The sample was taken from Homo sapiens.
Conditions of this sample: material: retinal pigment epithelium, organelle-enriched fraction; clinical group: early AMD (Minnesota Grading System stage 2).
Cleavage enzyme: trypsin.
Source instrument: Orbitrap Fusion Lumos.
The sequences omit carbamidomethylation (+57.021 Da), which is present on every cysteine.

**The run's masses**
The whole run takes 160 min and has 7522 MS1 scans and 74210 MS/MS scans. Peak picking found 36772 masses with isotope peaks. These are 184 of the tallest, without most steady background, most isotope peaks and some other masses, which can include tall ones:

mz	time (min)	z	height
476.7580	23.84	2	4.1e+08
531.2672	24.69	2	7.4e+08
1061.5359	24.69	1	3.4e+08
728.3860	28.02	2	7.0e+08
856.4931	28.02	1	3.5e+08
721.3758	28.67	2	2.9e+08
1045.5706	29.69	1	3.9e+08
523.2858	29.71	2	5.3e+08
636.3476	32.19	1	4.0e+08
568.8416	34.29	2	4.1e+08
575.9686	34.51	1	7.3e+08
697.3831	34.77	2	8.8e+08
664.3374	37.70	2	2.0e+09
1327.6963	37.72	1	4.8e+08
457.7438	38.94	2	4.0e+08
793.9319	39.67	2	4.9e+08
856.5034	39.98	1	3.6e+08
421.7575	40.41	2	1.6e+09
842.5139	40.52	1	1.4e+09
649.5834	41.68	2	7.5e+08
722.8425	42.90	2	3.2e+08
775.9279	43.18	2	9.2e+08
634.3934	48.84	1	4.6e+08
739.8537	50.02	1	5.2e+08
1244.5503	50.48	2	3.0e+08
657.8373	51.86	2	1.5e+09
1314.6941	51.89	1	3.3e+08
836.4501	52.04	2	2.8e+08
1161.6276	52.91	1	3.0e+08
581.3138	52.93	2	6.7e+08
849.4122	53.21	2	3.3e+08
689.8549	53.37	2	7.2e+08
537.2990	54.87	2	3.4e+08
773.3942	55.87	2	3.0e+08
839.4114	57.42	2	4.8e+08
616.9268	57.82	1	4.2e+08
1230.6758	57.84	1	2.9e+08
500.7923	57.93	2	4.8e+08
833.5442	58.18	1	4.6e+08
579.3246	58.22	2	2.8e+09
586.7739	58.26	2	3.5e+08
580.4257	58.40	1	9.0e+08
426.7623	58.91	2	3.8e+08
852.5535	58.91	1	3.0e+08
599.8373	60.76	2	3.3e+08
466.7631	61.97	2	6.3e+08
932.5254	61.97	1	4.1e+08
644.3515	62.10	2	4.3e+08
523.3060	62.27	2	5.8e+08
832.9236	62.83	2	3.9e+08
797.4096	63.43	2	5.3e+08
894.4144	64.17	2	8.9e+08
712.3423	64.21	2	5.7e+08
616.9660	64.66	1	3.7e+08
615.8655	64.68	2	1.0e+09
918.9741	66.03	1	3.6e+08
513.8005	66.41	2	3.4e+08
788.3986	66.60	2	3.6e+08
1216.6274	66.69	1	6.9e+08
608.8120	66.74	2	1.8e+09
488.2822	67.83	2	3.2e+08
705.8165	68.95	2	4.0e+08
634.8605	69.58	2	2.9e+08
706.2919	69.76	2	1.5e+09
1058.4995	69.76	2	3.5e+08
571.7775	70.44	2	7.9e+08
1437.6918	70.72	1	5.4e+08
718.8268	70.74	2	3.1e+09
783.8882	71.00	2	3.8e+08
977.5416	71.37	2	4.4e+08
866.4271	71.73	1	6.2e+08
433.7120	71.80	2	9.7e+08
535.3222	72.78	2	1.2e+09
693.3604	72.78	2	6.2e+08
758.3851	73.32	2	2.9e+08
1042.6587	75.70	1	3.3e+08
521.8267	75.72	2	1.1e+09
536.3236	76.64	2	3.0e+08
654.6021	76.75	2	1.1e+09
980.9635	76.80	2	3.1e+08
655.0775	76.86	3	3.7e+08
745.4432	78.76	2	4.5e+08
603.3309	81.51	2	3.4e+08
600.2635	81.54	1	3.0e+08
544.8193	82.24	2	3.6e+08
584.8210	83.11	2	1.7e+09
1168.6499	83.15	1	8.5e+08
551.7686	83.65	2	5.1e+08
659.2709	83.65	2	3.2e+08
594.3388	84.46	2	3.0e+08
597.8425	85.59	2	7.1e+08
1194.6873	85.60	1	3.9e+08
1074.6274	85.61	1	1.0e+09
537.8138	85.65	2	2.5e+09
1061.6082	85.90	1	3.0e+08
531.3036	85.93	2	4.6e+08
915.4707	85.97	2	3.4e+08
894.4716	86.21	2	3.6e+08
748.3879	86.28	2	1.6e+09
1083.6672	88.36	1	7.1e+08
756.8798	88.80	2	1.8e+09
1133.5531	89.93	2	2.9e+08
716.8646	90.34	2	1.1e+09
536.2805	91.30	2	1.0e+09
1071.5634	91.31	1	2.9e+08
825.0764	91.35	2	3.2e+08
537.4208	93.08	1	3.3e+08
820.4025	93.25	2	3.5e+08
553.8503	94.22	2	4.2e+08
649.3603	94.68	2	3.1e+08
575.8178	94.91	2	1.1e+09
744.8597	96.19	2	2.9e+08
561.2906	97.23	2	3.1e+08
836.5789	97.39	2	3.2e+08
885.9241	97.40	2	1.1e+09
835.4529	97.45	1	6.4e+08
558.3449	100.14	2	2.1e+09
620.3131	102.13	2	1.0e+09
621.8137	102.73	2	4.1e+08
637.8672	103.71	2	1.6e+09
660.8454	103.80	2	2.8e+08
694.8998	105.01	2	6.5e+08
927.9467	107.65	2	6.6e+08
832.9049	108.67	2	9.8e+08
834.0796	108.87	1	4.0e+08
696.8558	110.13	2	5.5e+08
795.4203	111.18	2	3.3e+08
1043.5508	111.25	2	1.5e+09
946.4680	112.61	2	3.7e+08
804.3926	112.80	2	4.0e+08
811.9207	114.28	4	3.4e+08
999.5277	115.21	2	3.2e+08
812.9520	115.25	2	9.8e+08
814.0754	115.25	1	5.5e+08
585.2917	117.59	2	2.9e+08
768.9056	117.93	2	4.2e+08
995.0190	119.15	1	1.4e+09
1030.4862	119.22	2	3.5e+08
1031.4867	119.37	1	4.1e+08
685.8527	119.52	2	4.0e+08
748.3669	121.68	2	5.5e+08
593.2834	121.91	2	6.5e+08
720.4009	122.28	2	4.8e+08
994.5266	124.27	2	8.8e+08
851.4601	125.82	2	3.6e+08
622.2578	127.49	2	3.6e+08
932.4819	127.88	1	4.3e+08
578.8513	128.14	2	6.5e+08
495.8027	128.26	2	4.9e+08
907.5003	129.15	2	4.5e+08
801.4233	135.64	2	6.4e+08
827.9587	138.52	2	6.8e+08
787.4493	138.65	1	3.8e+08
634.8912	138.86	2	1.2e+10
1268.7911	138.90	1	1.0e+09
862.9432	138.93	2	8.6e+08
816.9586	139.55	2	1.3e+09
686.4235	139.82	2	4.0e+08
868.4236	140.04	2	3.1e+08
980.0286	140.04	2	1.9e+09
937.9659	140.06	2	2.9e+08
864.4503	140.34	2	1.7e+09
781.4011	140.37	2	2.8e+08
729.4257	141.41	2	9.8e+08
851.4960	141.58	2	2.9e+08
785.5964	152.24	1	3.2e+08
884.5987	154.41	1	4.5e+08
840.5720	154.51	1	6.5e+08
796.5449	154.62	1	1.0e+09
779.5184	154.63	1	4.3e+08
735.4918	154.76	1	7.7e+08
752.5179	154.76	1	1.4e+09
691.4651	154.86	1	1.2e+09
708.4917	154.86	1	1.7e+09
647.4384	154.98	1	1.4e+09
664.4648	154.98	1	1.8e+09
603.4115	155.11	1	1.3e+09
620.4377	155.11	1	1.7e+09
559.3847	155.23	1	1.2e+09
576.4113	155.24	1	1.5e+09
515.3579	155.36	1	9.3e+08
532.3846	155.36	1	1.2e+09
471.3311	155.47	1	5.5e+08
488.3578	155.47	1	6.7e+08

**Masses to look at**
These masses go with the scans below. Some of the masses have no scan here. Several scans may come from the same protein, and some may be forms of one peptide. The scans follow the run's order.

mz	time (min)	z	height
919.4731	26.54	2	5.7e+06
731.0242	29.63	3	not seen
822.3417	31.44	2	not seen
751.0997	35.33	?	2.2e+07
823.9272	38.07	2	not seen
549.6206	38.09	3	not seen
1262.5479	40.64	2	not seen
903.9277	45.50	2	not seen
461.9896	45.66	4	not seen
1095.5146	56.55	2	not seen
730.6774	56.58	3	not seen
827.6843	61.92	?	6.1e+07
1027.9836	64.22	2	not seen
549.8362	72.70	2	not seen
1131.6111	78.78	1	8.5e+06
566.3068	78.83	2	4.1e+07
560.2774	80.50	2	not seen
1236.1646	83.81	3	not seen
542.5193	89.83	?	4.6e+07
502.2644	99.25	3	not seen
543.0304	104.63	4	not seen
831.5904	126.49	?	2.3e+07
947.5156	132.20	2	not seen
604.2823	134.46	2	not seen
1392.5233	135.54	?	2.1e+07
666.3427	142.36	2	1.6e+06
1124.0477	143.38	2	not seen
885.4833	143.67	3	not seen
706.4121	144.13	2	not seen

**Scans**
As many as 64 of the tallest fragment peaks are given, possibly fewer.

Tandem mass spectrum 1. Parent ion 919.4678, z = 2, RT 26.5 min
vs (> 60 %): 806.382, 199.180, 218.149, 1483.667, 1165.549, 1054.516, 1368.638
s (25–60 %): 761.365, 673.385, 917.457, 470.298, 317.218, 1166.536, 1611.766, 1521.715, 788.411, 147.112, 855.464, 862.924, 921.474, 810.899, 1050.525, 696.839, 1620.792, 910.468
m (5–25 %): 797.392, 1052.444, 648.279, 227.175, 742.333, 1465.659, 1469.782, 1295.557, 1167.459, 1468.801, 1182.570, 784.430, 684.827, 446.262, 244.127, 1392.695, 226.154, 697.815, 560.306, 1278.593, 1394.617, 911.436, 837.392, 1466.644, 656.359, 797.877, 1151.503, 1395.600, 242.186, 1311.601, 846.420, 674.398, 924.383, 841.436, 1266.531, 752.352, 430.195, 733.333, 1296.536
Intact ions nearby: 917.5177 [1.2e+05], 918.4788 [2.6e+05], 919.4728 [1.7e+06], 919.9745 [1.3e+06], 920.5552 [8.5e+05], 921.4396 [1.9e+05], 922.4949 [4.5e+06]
First choice: IIKDGEQHEDLNEVAK, 99%
Fragment assignments: y1 at 147.112, a2 at 199.180, y2 at 218.149, b2 at 227.175, internal IK at 242.186, internal KD at 244.127, y3 at 317.218, internal KDGE at 430.195, y4 at 446.262, b4 at 470.298, y5 at 560.306, b6 at 656.359, y6 at 673.385, y12++ at 684.827, b12++ at 696.839, y13-H2O++ at 733.333, y13++ at 742.333, b13-H2O++ at 752.352, b13++ at 761.365, b7 at 784.430, y7 at 788.411, y14-H2O++ at 797.392, y14-NH3++ at 797.877, y14++ at 806.382, b14++ at 810.899, b15++ at 846.420, y15++ at 862.924, precursor-H2O++ at 910.468, y8 at 917.457, b8 at 921.474, b9 at 1050.525, y9 at 1054.516, b10 at 1165.549, y10 at 1182.570, y11 at 1311.601, y12 at 1368.638, b12 at 1392.695, y13-H2O at 1465.659, y13-NH3 at 1466.644, y13 at 1483.667, b13 at 1521.715, y14 at 1611.766, b14 at 1620.792

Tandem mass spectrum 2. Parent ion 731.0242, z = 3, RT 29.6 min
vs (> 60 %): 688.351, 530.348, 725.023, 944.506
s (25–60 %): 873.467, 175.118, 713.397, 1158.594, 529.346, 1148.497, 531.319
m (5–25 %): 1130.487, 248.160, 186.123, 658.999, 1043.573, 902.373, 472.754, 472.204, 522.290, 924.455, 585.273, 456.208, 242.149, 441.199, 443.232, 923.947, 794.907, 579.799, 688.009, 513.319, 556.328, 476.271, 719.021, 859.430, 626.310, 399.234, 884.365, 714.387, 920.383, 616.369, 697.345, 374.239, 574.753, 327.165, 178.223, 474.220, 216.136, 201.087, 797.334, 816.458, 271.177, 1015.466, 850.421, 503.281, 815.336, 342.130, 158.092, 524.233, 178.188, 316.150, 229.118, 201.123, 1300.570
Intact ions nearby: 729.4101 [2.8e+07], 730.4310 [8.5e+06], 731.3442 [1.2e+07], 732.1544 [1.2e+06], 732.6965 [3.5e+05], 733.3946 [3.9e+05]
First choice: ESKEEETSIDVAGKPN(+0.98)EVTK, 98%
Fragment assignments: internal GK at 186.123, internal SI at 201.123, internal SK at 216.136, internal ID at 229.118, y2 at 248.160, internal SID at 316.150, b3-H2O at 327.165, internal PN(+0.98)E at 342.130, internal PN(+0.98)EV at 441.199, b4-H2O at 456.208, y9++ at 472.754, b4 at 474.220, y4 at 476.271, y10++ at 522.290, b10++ at 574.753, y11++ at 579.799, y18+++ at 658.999, y19+++ at 688.009, y6 at 688.351, precursor-H2O+++ at 725.023, y15++ at 794.907, b7-H2O at 815.336, y16-H2O++ at 850.421, y16++ at 859.430, y8 at 873.467, b8-H2O at 902.373, b8 at 920.383, y17++ at 923.947, y17++ isotope at 924.455, y9 at 944.506, b9-H2O at 1015.466, y10 at 1043.573, b10-H2O at 1130.487, b10 at 1148.497, y11 at 1158.594

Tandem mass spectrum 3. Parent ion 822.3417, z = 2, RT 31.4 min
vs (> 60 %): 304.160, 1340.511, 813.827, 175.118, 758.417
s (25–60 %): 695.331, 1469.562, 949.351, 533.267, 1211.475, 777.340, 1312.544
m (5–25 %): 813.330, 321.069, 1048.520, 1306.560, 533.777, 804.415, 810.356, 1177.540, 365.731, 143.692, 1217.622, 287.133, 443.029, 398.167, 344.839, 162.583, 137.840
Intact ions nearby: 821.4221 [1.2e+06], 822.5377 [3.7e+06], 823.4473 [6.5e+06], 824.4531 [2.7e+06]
First choice: CCEEVRDYVEER, 99%
Fragment assignments: y1 at 175.118, y2-NH3 at 287.133, y2 at 304.160, b2 at 321.069, y8++ at 533.267, y5 at 695.331, y6 at 810.356, precursor-H2O++ at 813.330, precursor-NH3++ at 813.827, b7 at 949.351, y9-NH3 at 1177.540, b9 at 1211.475, b10 at 1340.511, b11 at 1469.562

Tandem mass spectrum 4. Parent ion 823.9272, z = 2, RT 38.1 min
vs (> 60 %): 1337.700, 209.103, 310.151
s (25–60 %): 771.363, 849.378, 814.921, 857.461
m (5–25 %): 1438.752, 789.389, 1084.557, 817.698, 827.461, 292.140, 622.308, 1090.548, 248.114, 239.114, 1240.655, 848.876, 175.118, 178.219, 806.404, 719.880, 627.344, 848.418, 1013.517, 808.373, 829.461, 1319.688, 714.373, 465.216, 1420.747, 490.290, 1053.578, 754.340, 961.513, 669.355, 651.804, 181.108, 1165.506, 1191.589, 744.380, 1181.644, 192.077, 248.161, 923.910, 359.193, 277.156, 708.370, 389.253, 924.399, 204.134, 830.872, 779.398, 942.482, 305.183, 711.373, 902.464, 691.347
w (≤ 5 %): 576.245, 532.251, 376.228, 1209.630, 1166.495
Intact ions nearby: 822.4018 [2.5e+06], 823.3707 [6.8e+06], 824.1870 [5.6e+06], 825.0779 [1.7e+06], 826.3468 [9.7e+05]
First choice: AHTPPGNAEVTTNIPK, 60%
Fragment assignments: a2 at 181.108, b2 at 209.103, internal HT at 239.114, b3-H2O at 292.140, b3 at 310.151, y13++ at 669.355, y14-NH3++ at 711.373, y14++ at 719.880, y15-H2O++ at 779.398, precursor-H2O++ at 814.921, y12 at 1240.655, y13-H2O at 1319.688, y13 at 1337.700, y14-H2O at 1420.747, y14 at 1438.752

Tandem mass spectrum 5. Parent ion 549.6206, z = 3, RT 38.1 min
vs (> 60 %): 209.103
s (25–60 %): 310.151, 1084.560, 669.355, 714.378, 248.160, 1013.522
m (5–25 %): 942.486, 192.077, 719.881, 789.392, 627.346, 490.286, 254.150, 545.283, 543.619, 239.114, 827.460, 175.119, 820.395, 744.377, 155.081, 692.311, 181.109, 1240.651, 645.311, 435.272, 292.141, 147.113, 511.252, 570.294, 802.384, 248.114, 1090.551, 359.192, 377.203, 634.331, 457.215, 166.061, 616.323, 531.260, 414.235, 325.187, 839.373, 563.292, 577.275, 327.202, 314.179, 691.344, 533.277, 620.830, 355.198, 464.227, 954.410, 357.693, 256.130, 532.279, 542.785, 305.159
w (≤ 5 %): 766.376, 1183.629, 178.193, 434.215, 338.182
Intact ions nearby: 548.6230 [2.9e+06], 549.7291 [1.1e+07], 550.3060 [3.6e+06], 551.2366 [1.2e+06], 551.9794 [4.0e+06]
First choice: AHTPPGNAEVTTNIPK, 90%
Fragment assignments: y1 at 147.113, a2 at 181.109, b2 at 209.103, b3-H2O at 292.141, b3 at 310.151, internal NIP at 325.187, precursor-H2O+++ at 543.619, y12++ at 620.830, y13++ at 669.355, y14++ at 719.881, y12 at 1240.651

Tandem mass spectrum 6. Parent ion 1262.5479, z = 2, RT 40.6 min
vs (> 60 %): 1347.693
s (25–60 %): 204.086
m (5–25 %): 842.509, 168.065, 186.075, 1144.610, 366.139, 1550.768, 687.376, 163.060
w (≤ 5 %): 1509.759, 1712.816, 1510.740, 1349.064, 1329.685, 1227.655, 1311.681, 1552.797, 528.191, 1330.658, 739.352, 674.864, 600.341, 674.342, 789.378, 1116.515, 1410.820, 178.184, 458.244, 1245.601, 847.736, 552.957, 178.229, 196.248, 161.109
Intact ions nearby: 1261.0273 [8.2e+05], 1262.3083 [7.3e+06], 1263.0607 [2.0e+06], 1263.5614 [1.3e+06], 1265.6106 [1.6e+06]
First choice: IMN(+1378.48)VSGGPITR picked at isotope +1, 90%
Fragment assignments: HexNAc-2H2O oxonium at 168.065, HexNAc-H2O oxonium at 186.075, HexNAc oxonium at 204.086, HexHexNAc oxonium at 366.139, b4 at 458.244, Hex2HexNAc oxonium at 528.191, y6 at 600.341, Y1++ at 674.342, y7 at 687.376, b8-NH3 at 739.352, Y0 at 1144.610, Y1 at 1347.693, Y2 at 1550.768, Y3 at 1712.816

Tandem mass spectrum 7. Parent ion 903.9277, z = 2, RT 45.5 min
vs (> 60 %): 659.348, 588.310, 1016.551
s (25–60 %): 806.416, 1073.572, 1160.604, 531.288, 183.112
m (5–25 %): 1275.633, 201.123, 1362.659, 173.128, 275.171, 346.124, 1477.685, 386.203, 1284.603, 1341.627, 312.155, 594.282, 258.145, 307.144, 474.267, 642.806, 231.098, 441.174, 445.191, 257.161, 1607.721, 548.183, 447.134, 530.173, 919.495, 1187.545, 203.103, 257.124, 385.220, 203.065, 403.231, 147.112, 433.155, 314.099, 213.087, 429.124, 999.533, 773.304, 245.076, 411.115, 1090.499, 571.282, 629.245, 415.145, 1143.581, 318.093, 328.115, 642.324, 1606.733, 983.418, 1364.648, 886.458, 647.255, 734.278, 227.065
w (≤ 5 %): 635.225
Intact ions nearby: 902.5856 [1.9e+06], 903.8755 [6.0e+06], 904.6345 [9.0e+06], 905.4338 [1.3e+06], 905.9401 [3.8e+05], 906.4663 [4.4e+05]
First choice: VTEDSDSGPLFAGGAQQK, 99%
Fragment assignments: y1 at 147.112, a2 at 173.128, b2-H2O at 183.112, b2 at 201.123, internal DS at 203.065, internal TE-CO at 203.103, internal TE-H2O at 213.087, internal ED-H2O at 227.065, internal TE at 231.098, internal ED at 245.076, internal QQ at 257.124, y2-H2O at 257.161, y2-NH3 at 258.145, y2 at 275.171, b3-H2O at 312.155, internal DSD at 318.093, internal TED-H2O at 328.115, internal TED at 346.124, y3-H2O at 385.220, y3-NH3 at 386.203, y3 at 403.231, internal TEDS at 433.155, b4 at 445.191, internal EDSD at 447.134, y4 at 474.267, y5 at 531.288, y6-NH3 at 571.282, y6 at 588.310, b6-H2O at 629.245, y7-NH3 at 642.324, b6 at 647.255, y7 at 659.348, b7 at 734.278, y8 at 806.416, y9 at 919.495, y10-NH3 at 999.533, y10 at 1016.551, y11 at 1073.572, y12-NH3 at 1143.581, y12 at 1160.604, y13 at 1275.633, y14 at 1362.659, y15 at 1477.685, y16 at 1606.733

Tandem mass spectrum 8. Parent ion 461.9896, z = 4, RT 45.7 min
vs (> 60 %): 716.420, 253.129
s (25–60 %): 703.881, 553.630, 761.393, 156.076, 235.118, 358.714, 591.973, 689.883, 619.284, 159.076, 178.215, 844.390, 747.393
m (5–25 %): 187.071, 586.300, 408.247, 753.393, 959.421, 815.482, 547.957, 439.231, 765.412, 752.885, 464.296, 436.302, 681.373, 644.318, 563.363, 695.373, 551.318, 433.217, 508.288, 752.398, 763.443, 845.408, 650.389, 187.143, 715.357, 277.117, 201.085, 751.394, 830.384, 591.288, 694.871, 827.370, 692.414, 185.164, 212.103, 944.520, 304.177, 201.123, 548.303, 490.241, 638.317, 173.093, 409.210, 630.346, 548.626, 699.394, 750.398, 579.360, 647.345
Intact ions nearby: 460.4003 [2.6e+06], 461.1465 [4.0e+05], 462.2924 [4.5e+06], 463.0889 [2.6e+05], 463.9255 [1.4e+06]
First choice: ADFREPNAEVPRPIPH, 99%
Fragment assignments: y1 at 156.076, a2 at 159.076, internal AE-CO at 173.093, b2 at 187.071, internal AE at 201.085, internal PN at 212.103, y2-H2O at 235.118, y2 at 253.129, internal FR at 304.177, y6++ at 358.714, y7++ at 408.247, internal FRE at 433.217, internal PRPI at 464.296, b4 at 490.241, y9++ at 508.288, y14+++ at 553.630, a5 at 591.288, y15+++ at 591.973, b5 at 619.284, y6-NH3 at 699.394, y6 at 716.420, y13-H2O++ at 747.393, y7 at 815.482, b7 at 830.384, y8 at 944.520

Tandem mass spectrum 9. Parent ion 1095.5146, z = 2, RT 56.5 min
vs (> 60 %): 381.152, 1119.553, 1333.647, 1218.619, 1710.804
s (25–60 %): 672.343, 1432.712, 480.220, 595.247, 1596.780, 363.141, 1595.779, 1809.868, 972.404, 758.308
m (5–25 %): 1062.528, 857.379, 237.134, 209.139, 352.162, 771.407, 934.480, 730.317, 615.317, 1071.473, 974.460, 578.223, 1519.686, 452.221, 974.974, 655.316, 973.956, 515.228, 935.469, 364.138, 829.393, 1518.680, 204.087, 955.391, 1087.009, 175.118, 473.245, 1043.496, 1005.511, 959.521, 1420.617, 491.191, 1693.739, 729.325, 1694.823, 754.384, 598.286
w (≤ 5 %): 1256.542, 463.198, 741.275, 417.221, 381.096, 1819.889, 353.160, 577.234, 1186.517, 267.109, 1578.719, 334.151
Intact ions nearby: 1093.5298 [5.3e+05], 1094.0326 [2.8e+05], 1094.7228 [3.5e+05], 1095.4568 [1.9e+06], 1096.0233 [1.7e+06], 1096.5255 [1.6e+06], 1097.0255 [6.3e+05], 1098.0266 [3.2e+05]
First choice: NEHVDYVDVGGAYVGPTQNR, 99%
Fragment assignments: y1 at 175.118, internal HV-CO at 209.139, internal HV at 237.134, internal EH at 267.109, internal HVD at 352.162, a3 at 353.160, b3-H2O at 363.141, b3 at 381.152, y3 at 417.221, a4 at 452.221, b4-NH3 at 463.198, b4 at 480.220, internal HVDY at 515.228, b5-H2O at 577.234, b5-NH3 at 578.223, b5 at 595.247, y5-NH3 at 598.286, y5 at 615.317, y6-NH3 at 655.316, y6 at 672.343, a6 at 730.317, b6-NH3 at 741.275, y7-NH3 at 754.384, b6 at 758.308, y7 at 771.407, b7 at 857.379, y8 at 934.480, b8-NH3 at 955.391, b8 at 972.404, y18++ at 973.956, y18++ isotope at 974.460, y9 at 1005.511, y10 at 1062.528, b9 at 1071.473, precursor-NH3++ at 1087.009, y11 at 1119.553, y12 at 1218.619, b12 at 1256.542, y13 at 1333.647, y14 at 1432.712, b14 at 1518.680, b14 isotope at 1519.686, y15 at 1595.779, y15 isotope at 1596.780, y16 at 1710.804, y17 at 1809.868

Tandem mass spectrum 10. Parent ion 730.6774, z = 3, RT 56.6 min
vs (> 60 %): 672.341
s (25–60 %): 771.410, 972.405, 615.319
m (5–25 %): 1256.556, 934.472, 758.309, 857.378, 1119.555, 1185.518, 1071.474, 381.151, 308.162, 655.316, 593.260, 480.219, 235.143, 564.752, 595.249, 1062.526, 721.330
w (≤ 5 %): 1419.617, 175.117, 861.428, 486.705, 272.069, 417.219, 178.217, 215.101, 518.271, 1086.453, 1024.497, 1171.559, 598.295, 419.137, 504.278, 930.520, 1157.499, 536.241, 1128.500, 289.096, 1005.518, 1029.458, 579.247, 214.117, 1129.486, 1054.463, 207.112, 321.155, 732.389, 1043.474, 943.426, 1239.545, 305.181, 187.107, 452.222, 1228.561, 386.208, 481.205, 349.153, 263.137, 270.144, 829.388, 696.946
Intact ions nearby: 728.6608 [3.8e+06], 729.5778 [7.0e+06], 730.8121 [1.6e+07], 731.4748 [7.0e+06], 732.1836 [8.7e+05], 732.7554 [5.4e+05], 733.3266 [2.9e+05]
The same neutral mass as scan 9, at another charge and at about the same time. Recurring here: scan 9's y3, y5, y6, y7, y8, y9, y10 and y11.
First choice: NEHVDYVDVGGAYVGPTQNR, 99%
Fragment assignments: y1 at 175.117, internal VD-CO at 187.107, internal VGG at 214.117, internal VD at 215.101, internal YV-CO at 235.143, internal YV at 263.137, y5++ at 308.162, internal GGAY at 349.153, b3 at 381.151, y7++ at 386.208, y3 at 417.219, a4 at 452.222, b4 at 480.219, internal EHVD at 481.205, b8++ at 486.705, y4 at 518.271, b9++ at 536.241, b10++ at 564.752, b11++ at 593.260, b5 at 595.249, y5-NH3 at 598.295, y5 at 615.319, y6-NH3 at 655.316, y6 at 672.341, b6 at 758.309, y7 at 771.410, a7 at 829.388, b7 at 857.378, y8 at 934.472, b8 at 972.405, y9 at 1005.518, a9 at 1043.474, y10 at 1062.526, b9 at 1071.474, y11 at 1119.555, b10 at 1128.500, b11 at 1185.518, a12 at 1228.561, b12 at 1256.556, b13 at 1419.617
Apparently also in the isolation window: QCFYEDIAQGTK (2+), giving b2 at 289.096, y3 at 305.181, y5 at 504.278, y7 at 732.389, y8 at 861.428, y9 at 1024.497, y10 at 1171.559

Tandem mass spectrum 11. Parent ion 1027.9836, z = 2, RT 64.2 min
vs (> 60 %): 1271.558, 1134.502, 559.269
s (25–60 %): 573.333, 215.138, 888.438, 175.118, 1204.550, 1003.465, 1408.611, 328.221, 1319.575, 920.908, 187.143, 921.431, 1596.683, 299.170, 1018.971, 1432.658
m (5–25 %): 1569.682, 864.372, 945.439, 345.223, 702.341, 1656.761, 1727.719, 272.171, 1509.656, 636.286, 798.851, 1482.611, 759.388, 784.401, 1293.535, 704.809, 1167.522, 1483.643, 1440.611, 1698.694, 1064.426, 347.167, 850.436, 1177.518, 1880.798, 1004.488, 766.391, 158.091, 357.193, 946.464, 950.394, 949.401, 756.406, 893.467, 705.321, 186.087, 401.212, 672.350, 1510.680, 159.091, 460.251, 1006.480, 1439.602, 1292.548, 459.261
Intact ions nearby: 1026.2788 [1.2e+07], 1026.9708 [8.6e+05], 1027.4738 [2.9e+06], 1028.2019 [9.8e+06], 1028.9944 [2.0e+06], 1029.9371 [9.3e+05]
First choice: TIIMSTHHMDEADLLGDR, 99%
Fragment assignments: y1-NH3 at 158.091, y1 at 175.118, a2 at 187.143, b2 at 215.138, b3 at 328.221, y3 at 347.167, b4 at 459.261, y4 at 460.251, y5 at 573.333, y11++ at 636.286, y12++ at 704.809, a7 at 756.406, y7 at 759.388, b7-H2O at 766.391, b7 at 784.401, y14++ at 798.851, y15++ at 864.372, y8 at 888.438, y16++ at 920.908, y9 at 1003.465, precursor-H2O++ at 1018.971, y10 at 1134.502, b10 at 1167.522, y11 at 1271.558, y12 at 1408.611, b13 at 1482.611, y13 at 1509.656, y14 at 1596.683, y15 at 1727.719
Apparently also in the isolation window: NALVSHLDGTTPVCEDIGR (2+), giving b2 at 186.087, b3 at 299.170, y3 at 345.223, b8 at 850.436, y8 at 945.439, y11 at 1204.550, y12 at 1319.575, y13 at 1432.658, y15 at 1656.761

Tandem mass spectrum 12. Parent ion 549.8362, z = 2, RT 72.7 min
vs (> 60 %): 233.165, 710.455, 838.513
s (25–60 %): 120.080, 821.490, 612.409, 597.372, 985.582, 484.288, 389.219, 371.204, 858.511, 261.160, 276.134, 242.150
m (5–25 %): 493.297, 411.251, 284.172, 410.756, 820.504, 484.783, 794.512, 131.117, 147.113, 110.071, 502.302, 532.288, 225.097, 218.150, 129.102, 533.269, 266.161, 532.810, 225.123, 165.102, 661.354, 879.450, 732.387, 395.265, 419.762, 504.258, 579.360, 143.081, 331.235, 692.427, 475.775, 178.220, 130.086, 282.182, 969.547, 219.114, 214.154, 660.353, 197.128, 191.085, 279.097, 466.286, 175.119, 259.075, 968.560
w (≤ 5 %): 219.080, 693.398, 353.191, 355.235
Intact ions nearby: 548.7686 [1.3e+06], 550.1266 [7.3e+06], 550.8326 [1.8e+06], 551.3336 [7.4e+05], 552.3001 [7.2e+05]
First choice: IFQLLLSHK, 99%
Fragment assignments: immonium H at 110.071, immonium F at 120.080, y1-H2O at 129.102, y1-NH3 at 130.086, y1 at 147.113, internal QL-CO at 214.154, internal SH at 225.097, a2 at 233.165, internal QL at 242.150, b2 at 261.160, y2-H2O at 266.161, internal FQ at 276.134, y2 at 284.172, y3-H2O at 353.191, internal QLL at 355.235, y3 at 371.204, b3 at 389.219, y7-H2O++ at 410.756, y7-NH3++ at 411.251, y7++ at 419.762, y4 at 484.288, y8-NH3++ at 484.783, y8++ at 493.297, b4 at 502.302, y5-H2O at 579.360, y5 at 597.372, y6 at 710.455, y7-H2O at 820.504, y7-NH3 at 821.490, y7 at 838.513, y8-NH3 at 968.560, y8 at 985.582

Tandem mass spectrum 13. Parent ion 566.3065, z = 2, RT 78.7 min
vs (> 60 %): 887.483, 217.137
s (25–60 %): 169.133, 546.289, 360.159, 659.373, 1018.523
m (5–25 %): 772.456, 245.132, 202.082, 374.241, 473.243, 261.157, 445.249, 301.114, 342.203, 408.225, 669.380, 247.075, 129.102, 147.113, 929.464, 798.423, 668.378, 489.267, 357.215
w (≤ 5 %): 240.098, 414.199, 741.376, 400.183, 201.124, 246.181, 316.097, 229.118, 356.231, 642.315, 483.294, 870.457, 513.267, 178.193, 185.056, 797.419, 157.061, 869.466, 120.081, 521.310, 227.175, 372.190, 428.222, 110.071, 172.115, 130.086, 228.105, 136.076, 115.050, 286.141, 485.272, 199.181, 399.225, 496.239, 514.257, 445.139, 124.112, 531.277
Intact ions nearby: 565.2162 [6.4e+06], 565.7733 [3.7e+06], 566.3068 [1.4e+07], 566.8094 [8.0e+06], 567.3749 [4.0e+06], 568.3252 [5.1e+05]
First choice: IMDLLGDQVK, 99%
Fragment assignments: y1-H2O at 129.102, y1-NH3 at 130.086, y1 at 147.113, internal LL-CO at 199.181, internal DL-CO at 201.124, a2 at 217.137, internal LL at 227.175, internal DL at 229.118, b2 at 245.132, y2 at 246.181, internal MD at 247.075, internal LGD at 286.141, internal GDQ at 301.114, internal DLL at 342.203, y3-H2O at 356.231, y3-NH3 at 357.215, b3 at 360.159, y3 at 374.241, internal DLLG at 399.225, internal GDQV at 400.183, internal LGDQ at 414.199, a4 at 445.249, b4 at 473.243, y4 at 489.267, y5 at 546.289, y6 at 659.373, y7 at 772.456, y8-H2O at 869.466, y8-NH3 at 870.457, y8 at 887.483, y9 at 1018.523
Apparently also in the isolation window: SNMEFLFNK (2+), giving b2 at 202.082, y2 at 261.157, y3 at 408.225, y4 at 521.310, y5 at 668.378, y6 at 797.419

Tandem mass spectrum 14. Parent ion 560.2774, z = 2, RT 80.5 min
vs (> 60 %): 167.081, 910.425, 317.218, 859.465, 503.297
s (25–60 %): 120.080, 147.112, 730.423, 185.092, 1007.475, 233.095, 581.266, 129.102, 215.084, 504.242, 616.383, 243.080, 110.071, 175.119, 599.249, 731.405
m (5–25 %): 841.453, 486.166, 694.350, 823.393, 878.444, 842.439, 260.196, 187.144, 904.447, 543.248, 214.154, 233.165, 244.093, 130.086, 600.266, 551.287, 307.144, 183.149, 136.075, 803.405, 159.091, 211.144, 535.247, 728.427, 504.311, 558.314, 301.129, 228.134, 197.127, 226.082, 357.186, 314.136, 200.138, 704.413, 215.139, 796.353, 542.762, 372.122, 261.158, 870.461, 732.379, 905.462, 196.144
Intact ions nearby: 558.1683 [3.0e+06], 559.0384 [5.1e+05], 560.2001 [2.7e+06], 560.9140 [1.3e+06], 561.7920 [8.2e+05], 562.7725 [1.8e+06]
First choice: EMENLWGIK, 99%
Fragment assignments: y1-H2O at 129.102, y1-NH3 at 130.086, y1 at 147.112, immonium W at 159.091, a2 at 233.095, b2-H2O at 243.080, y2 at 260.196, y3 at 317.218, b3-H2O at 372.122, b4-H2O at 486.166, y4 at 503.297, b5-H2O at 599.249, y5 at 616.383, y6 at 730.423, y7-H2O at 841.453, y7-NH3 at 842.439, y7 at 859.465

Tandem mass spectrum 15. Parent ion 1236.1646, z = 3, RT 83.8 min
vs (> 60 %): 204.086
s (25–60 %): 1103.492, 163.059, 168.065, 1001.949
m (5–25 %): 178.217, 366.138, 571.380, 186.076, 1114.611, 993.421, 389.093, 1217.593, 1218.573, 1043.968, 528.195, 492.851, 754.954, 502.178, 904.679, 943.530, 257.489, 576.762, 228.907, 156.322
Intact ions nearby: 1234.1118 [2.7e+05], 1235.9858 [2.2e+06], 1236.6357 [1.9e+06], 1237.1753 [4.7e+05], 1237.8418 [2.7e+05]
First choice: unknown

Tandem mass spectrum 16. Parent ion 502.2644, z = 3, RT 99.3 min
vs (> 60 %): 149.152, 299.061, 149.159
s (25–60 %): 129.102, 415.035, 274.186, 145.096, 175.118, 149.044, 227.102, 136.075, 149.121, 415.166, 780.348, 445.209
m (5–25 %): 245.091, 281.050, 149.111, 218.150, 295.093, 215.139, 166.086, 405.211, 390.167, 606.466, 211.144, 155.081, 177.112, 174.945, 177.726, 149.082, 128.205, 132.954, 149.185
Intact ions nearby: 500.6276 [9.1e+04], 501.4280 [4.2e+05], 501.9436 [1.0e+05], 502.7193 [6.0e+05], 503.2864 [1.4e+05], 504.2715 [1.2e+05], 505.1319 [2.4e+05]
First choice: unassigned

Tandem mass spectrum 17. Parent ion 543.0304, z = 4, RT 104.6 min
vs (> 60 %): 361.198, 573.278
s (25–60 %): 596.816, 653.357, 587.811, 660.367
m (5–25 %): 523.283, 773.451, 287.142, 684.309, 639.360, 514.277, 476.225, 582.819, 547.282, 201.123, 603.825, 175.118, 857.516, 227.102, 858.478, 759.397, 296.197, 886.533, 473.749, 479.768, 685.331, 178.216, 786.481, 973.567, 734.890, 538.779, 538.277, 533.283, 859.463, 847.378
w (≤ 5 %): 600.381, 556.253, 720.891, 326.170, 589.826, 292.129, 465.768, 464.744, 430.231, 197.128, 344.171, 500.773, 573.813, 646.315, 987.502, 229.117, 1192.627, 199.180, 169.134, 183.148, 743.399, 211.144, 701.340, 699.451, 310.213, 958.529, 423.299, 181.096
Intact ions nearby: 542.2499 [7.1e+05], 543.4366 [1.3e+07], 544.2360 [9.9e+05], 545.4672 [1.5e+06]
First choice: VPLLHNFHSFLYQPDWR, 99%
Fragment assignments: a2 at 169.134, y1 at 175.118, internal PL-CO at 183.148, b2 at 197.128, internal PL at 211.144, y4++ at 287.142, internal YQ at 292.129, b3 at 310.213, y2-NH3 at 344.171, y2 at 361.198, b4 at 423.299, y3 at 476.225, b8++ at 479.768, b9-H2O++ at 514.277, b9++ at 523.283, precursor-NH3++++ at 538.779, y4-NH3 at 556.253, y4 at 573.278, b10-H2O++ at 587.811, b10++ at 596.816, b11++ at 653.357, y5-NH3 at 684.309, y5 at 701.340, b12++ at 734.890, y6-NH3 at 847.378, b8 at 958.529, b10 at 1192.627
Apparently also in the isolation window: LSIIGEVLSR (2+), giving b2 at 201.123, y6 at 660.367, y7 at 773.451, y8 at 886.533, y9 at 973.567

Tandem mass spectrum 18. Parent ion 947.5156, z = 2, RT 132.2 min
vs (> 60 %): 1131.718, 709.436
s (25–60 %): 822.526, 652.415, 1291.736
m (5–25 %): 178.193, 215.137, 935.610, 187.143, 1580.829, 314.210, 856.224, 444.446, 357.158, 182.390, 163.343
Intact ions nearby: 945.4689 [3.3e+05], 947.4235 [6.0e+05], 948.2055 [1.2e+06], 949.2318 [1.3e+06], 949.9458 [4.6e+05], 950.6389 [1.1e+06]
First choice: TIVECCPVLLGPPLLGR, 99%
Fragment assignments: a2 at 187.143, b2 at 215.137, b3 at 314.210, internal CPV at 357.158, y6 at 652.415, y7 at 709.436, y8 at 822.526, y9 at 935.610, y11 at 1131.718, y12 at 1291.736, y14 at 1580.829

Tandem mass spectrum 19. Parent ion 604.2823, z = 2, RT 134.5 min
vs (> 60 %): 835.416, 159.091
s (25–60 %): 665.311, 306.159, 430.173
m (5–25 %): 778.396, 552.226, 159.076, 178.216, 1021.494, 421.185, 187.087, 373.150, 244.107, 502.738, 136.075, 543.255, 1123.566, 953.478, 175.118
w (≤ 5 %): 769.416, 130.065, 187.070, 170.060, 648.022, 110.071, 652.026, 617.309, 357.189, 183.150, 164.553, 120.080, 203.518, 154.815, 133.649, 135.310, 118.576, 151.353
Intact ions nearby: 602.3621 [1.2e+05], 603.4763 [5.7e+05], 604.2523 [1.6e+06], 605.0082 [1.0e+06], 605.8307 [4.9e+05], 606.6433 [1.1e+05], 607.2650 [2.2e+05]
First choice: DAWGILMDMR, 99%
Fragment assignments: a2 at 159.076, immonium W at 159.091, y1 at 175.118, b2 at 187.070, internal WG at 244.107, y2 at 306.159, internal WGI at 357.189, b3 at 373.150, y3 at 421.185, b4 at 430.173, y8-NH3++ at 502.738, b5 at 543.255, y4 at 552.226, y5 at 665.311, y6 at 778.396, y7 at 835.416, y8 at 1021.494

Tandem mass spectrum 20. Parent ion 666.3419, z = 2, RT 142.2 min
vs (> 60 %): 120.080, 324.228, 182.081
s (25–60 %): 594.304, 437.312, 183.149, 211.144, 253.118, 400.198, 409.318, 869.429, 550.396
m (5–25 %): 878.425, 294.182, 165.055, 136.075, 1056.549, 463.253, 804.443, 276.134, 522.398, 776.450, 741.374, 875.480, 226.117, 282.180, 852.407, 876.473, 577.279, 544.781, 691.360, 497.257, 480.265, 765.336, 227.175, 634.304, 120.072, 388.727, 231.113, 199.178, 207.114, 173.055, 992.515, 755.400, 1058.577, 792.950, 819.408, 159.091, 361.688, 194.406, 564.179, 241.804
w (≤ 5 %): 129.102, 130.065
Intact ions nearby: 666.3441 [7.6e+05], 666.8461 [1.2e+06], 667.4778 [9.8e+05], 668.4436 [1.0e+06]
First choice: GAFPPVWNPIAY, 85%
Fragment assignments: immonium F at 120.080, immonium Y at 136.075, immonium W at 159.091, y1 at 182.081, y2 at 253.118, b3 at 276.134, internal PIA at 282.180, internal PPV at 294.182, internal VWN at 400.198, y4 at 463.253, internal PPVWN at 594.304, internal PPVWNP at 691.360, b8-NH3 at 852.407, b8 at 869.429, y9 at 1056.549

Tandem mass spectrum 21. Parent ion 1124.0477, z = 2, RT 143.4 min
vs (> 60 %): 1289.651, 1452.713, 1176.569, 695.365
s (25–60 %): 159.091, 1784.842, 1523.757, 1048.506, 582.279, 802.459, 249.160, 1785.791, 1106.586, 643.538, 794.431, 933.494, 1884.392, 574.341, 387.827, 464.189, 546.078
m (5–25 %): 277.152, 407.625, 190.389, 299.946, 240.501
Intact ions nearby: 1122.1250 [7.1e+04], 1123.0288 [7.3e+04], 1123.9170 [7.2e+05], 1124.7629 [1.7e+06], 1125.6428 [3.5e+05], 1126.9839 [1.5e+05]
First choice: YIWGGFAYLQDMVEQGITR, 99%
Fragment assignments: immonium W at 159.091, a2 at 249.160, b2 at 277.152, y5 at 574.341, y8 at 933.494, y9 at 1048.506, y10 at 1176.569, y11 at 1289.651, y12 at 1452.713, y13 at 1523.757, y16 at 1784.842

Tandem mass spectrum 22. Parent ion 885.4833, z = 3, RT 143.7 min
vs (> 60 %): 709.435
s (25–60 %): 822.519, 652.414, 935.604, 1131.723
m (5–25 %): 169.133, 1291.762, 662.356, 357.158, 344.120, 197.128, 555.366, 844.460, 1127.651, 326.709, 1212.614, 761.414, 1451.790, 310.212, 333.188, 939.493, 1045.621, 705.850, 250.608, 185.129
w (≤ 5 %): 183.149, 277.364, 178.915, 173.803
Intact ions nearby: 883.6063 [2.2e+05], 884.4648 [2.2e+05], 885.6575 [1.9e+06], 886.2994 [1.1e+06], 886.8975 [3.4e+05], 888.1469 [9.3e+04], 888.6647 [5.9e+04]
Against scan 18, the neutral mass is about 760.41 Da heavier. Shared peaks include that scan's y6, y7, y8, y9, y11 and y12.
First choice: FSSAVGLVTIVECCPVLLGPPLLGR, 90%
Fragment assignments: internal PV-CO at 169.133, internal PV at 197.128, internal PVL at 310.212, y6++ at 326.709, internal CPV at 357.158, y5 at 555.366, y6 at 652.414, b7 at 662.356, y7 at 709.435, b8 at 761.414, y8 at 822.519, b9-H2O at 844.460, y9 at 935.604, y11 at 1131.723, y12 at 1291.762, y13 at 1451.790

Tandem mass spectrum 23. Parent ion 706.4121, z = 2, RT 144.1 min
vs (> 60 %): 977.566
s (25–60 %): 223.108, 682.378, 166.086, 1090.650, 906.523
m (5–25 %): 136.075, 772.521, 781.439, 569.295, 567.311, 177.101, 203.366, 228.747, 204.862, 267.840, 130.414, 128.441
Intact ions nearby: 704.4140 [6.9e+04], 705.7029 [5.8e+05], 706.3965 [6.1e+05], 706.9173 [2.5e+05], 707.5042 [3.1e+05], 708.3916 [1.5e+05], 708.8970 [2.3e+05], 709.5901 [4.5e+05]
First choice: LPVVPITGEALVGF, 90%
Fragment assignments: y1 at 166.086, y2 at 223.108, internal PITGEA at 569.295, b9 at 906.523, b10 at 977.566, b11 at 1090.650

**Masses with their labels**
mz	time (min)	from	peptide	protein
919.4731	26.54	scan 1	IIKDGEQHEDLNEVAK	AIFM1
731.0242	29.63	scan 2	ESKEEETSIDVAGKPN(+0.98)EVTK	SLC16A1
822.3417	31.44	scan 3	CCEEVRDYVEER	GNGT1
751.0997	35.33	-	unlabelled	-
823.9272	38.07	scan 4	AHTPPGNAEVTTNIPK (uncertain)	LRRC8D, if the peptide is right
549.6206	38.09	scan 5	AHTPPGNAEVTTNIPK	LRRC8D
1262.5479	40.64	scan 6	IMN(+1378.48)VSGGPITR picked at isotope +1	ABCA4
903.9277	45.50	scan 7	VTEDSDSGPLFAGGAQQK	ABCA4
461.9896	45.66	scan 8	ADFREPNAEVPRPIPH	OCIAD1
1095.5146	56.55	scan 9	NEHVDYVDVGGAYVGPTQNR	MAOA
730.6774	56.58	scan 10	NEHVDYVDVGGAYVGPTQNR	MAOA
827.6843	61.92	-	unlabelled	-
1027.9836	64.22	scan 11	TIIMSTHHMDEADLLGDR	ABCA4
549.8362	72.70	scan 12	IFQLLLSHK	ABCA4
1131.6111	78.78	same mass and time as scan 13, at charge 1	IMDLLGDQVK	MAOA
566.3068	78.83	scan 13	IMDLLGDQVK	MAOA
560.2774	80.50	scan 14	EMENLWGIK	VPS13C
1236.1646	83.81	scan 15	unlabelled	-
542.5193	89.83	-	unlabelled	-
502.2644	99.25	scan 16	unlabelled	-
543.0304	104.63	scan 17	VPLLHNFHSFLYQPDWR	FDFT1
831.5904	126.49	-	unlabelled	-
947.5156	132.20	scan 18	TIVECCPVLLGPPLLGR	SLC16A1
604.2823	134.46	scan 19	DAWGILMDMR	KCNJ13
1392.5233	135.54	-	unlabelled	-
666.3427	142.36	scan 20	GAFPPVWNPIAY	MAOA
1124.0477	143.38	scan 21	YIWGGFAYLQDMVEQGITR	ABCA4
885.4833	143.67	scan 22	FSSAVGLVTIVECCPVLLGPPLLGR	SLC16A1
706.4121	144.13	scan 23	LPVVPITGEALVGF	ABCA4

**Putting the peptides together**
- Scans 2, 18 and 22: 3 peptides of Monocarboxylate transporter 1 (SLC16A1, P53985). These scans cover residues 387-411 and 460-479 of its 500 residues.
- Scans 6, 7, 11, 12, 21 and 23: 6 peptides of Retinal-specific phospholipid-transporting ATPase ABCA4 (ABCA4, P78363). These scans cover residues 603-621, 1112-1129, 1276-1293, 1566-1579, 1586-1596 and 2218-2226 of its 2273 residues.
- Scans 9, 10, 13 and 20: 3 peptides of Amine oxidase [flavin-containing] A (MAOA, P21397). These scans cover residues 57-76, 110-121 and 230-239 of its 527 residues.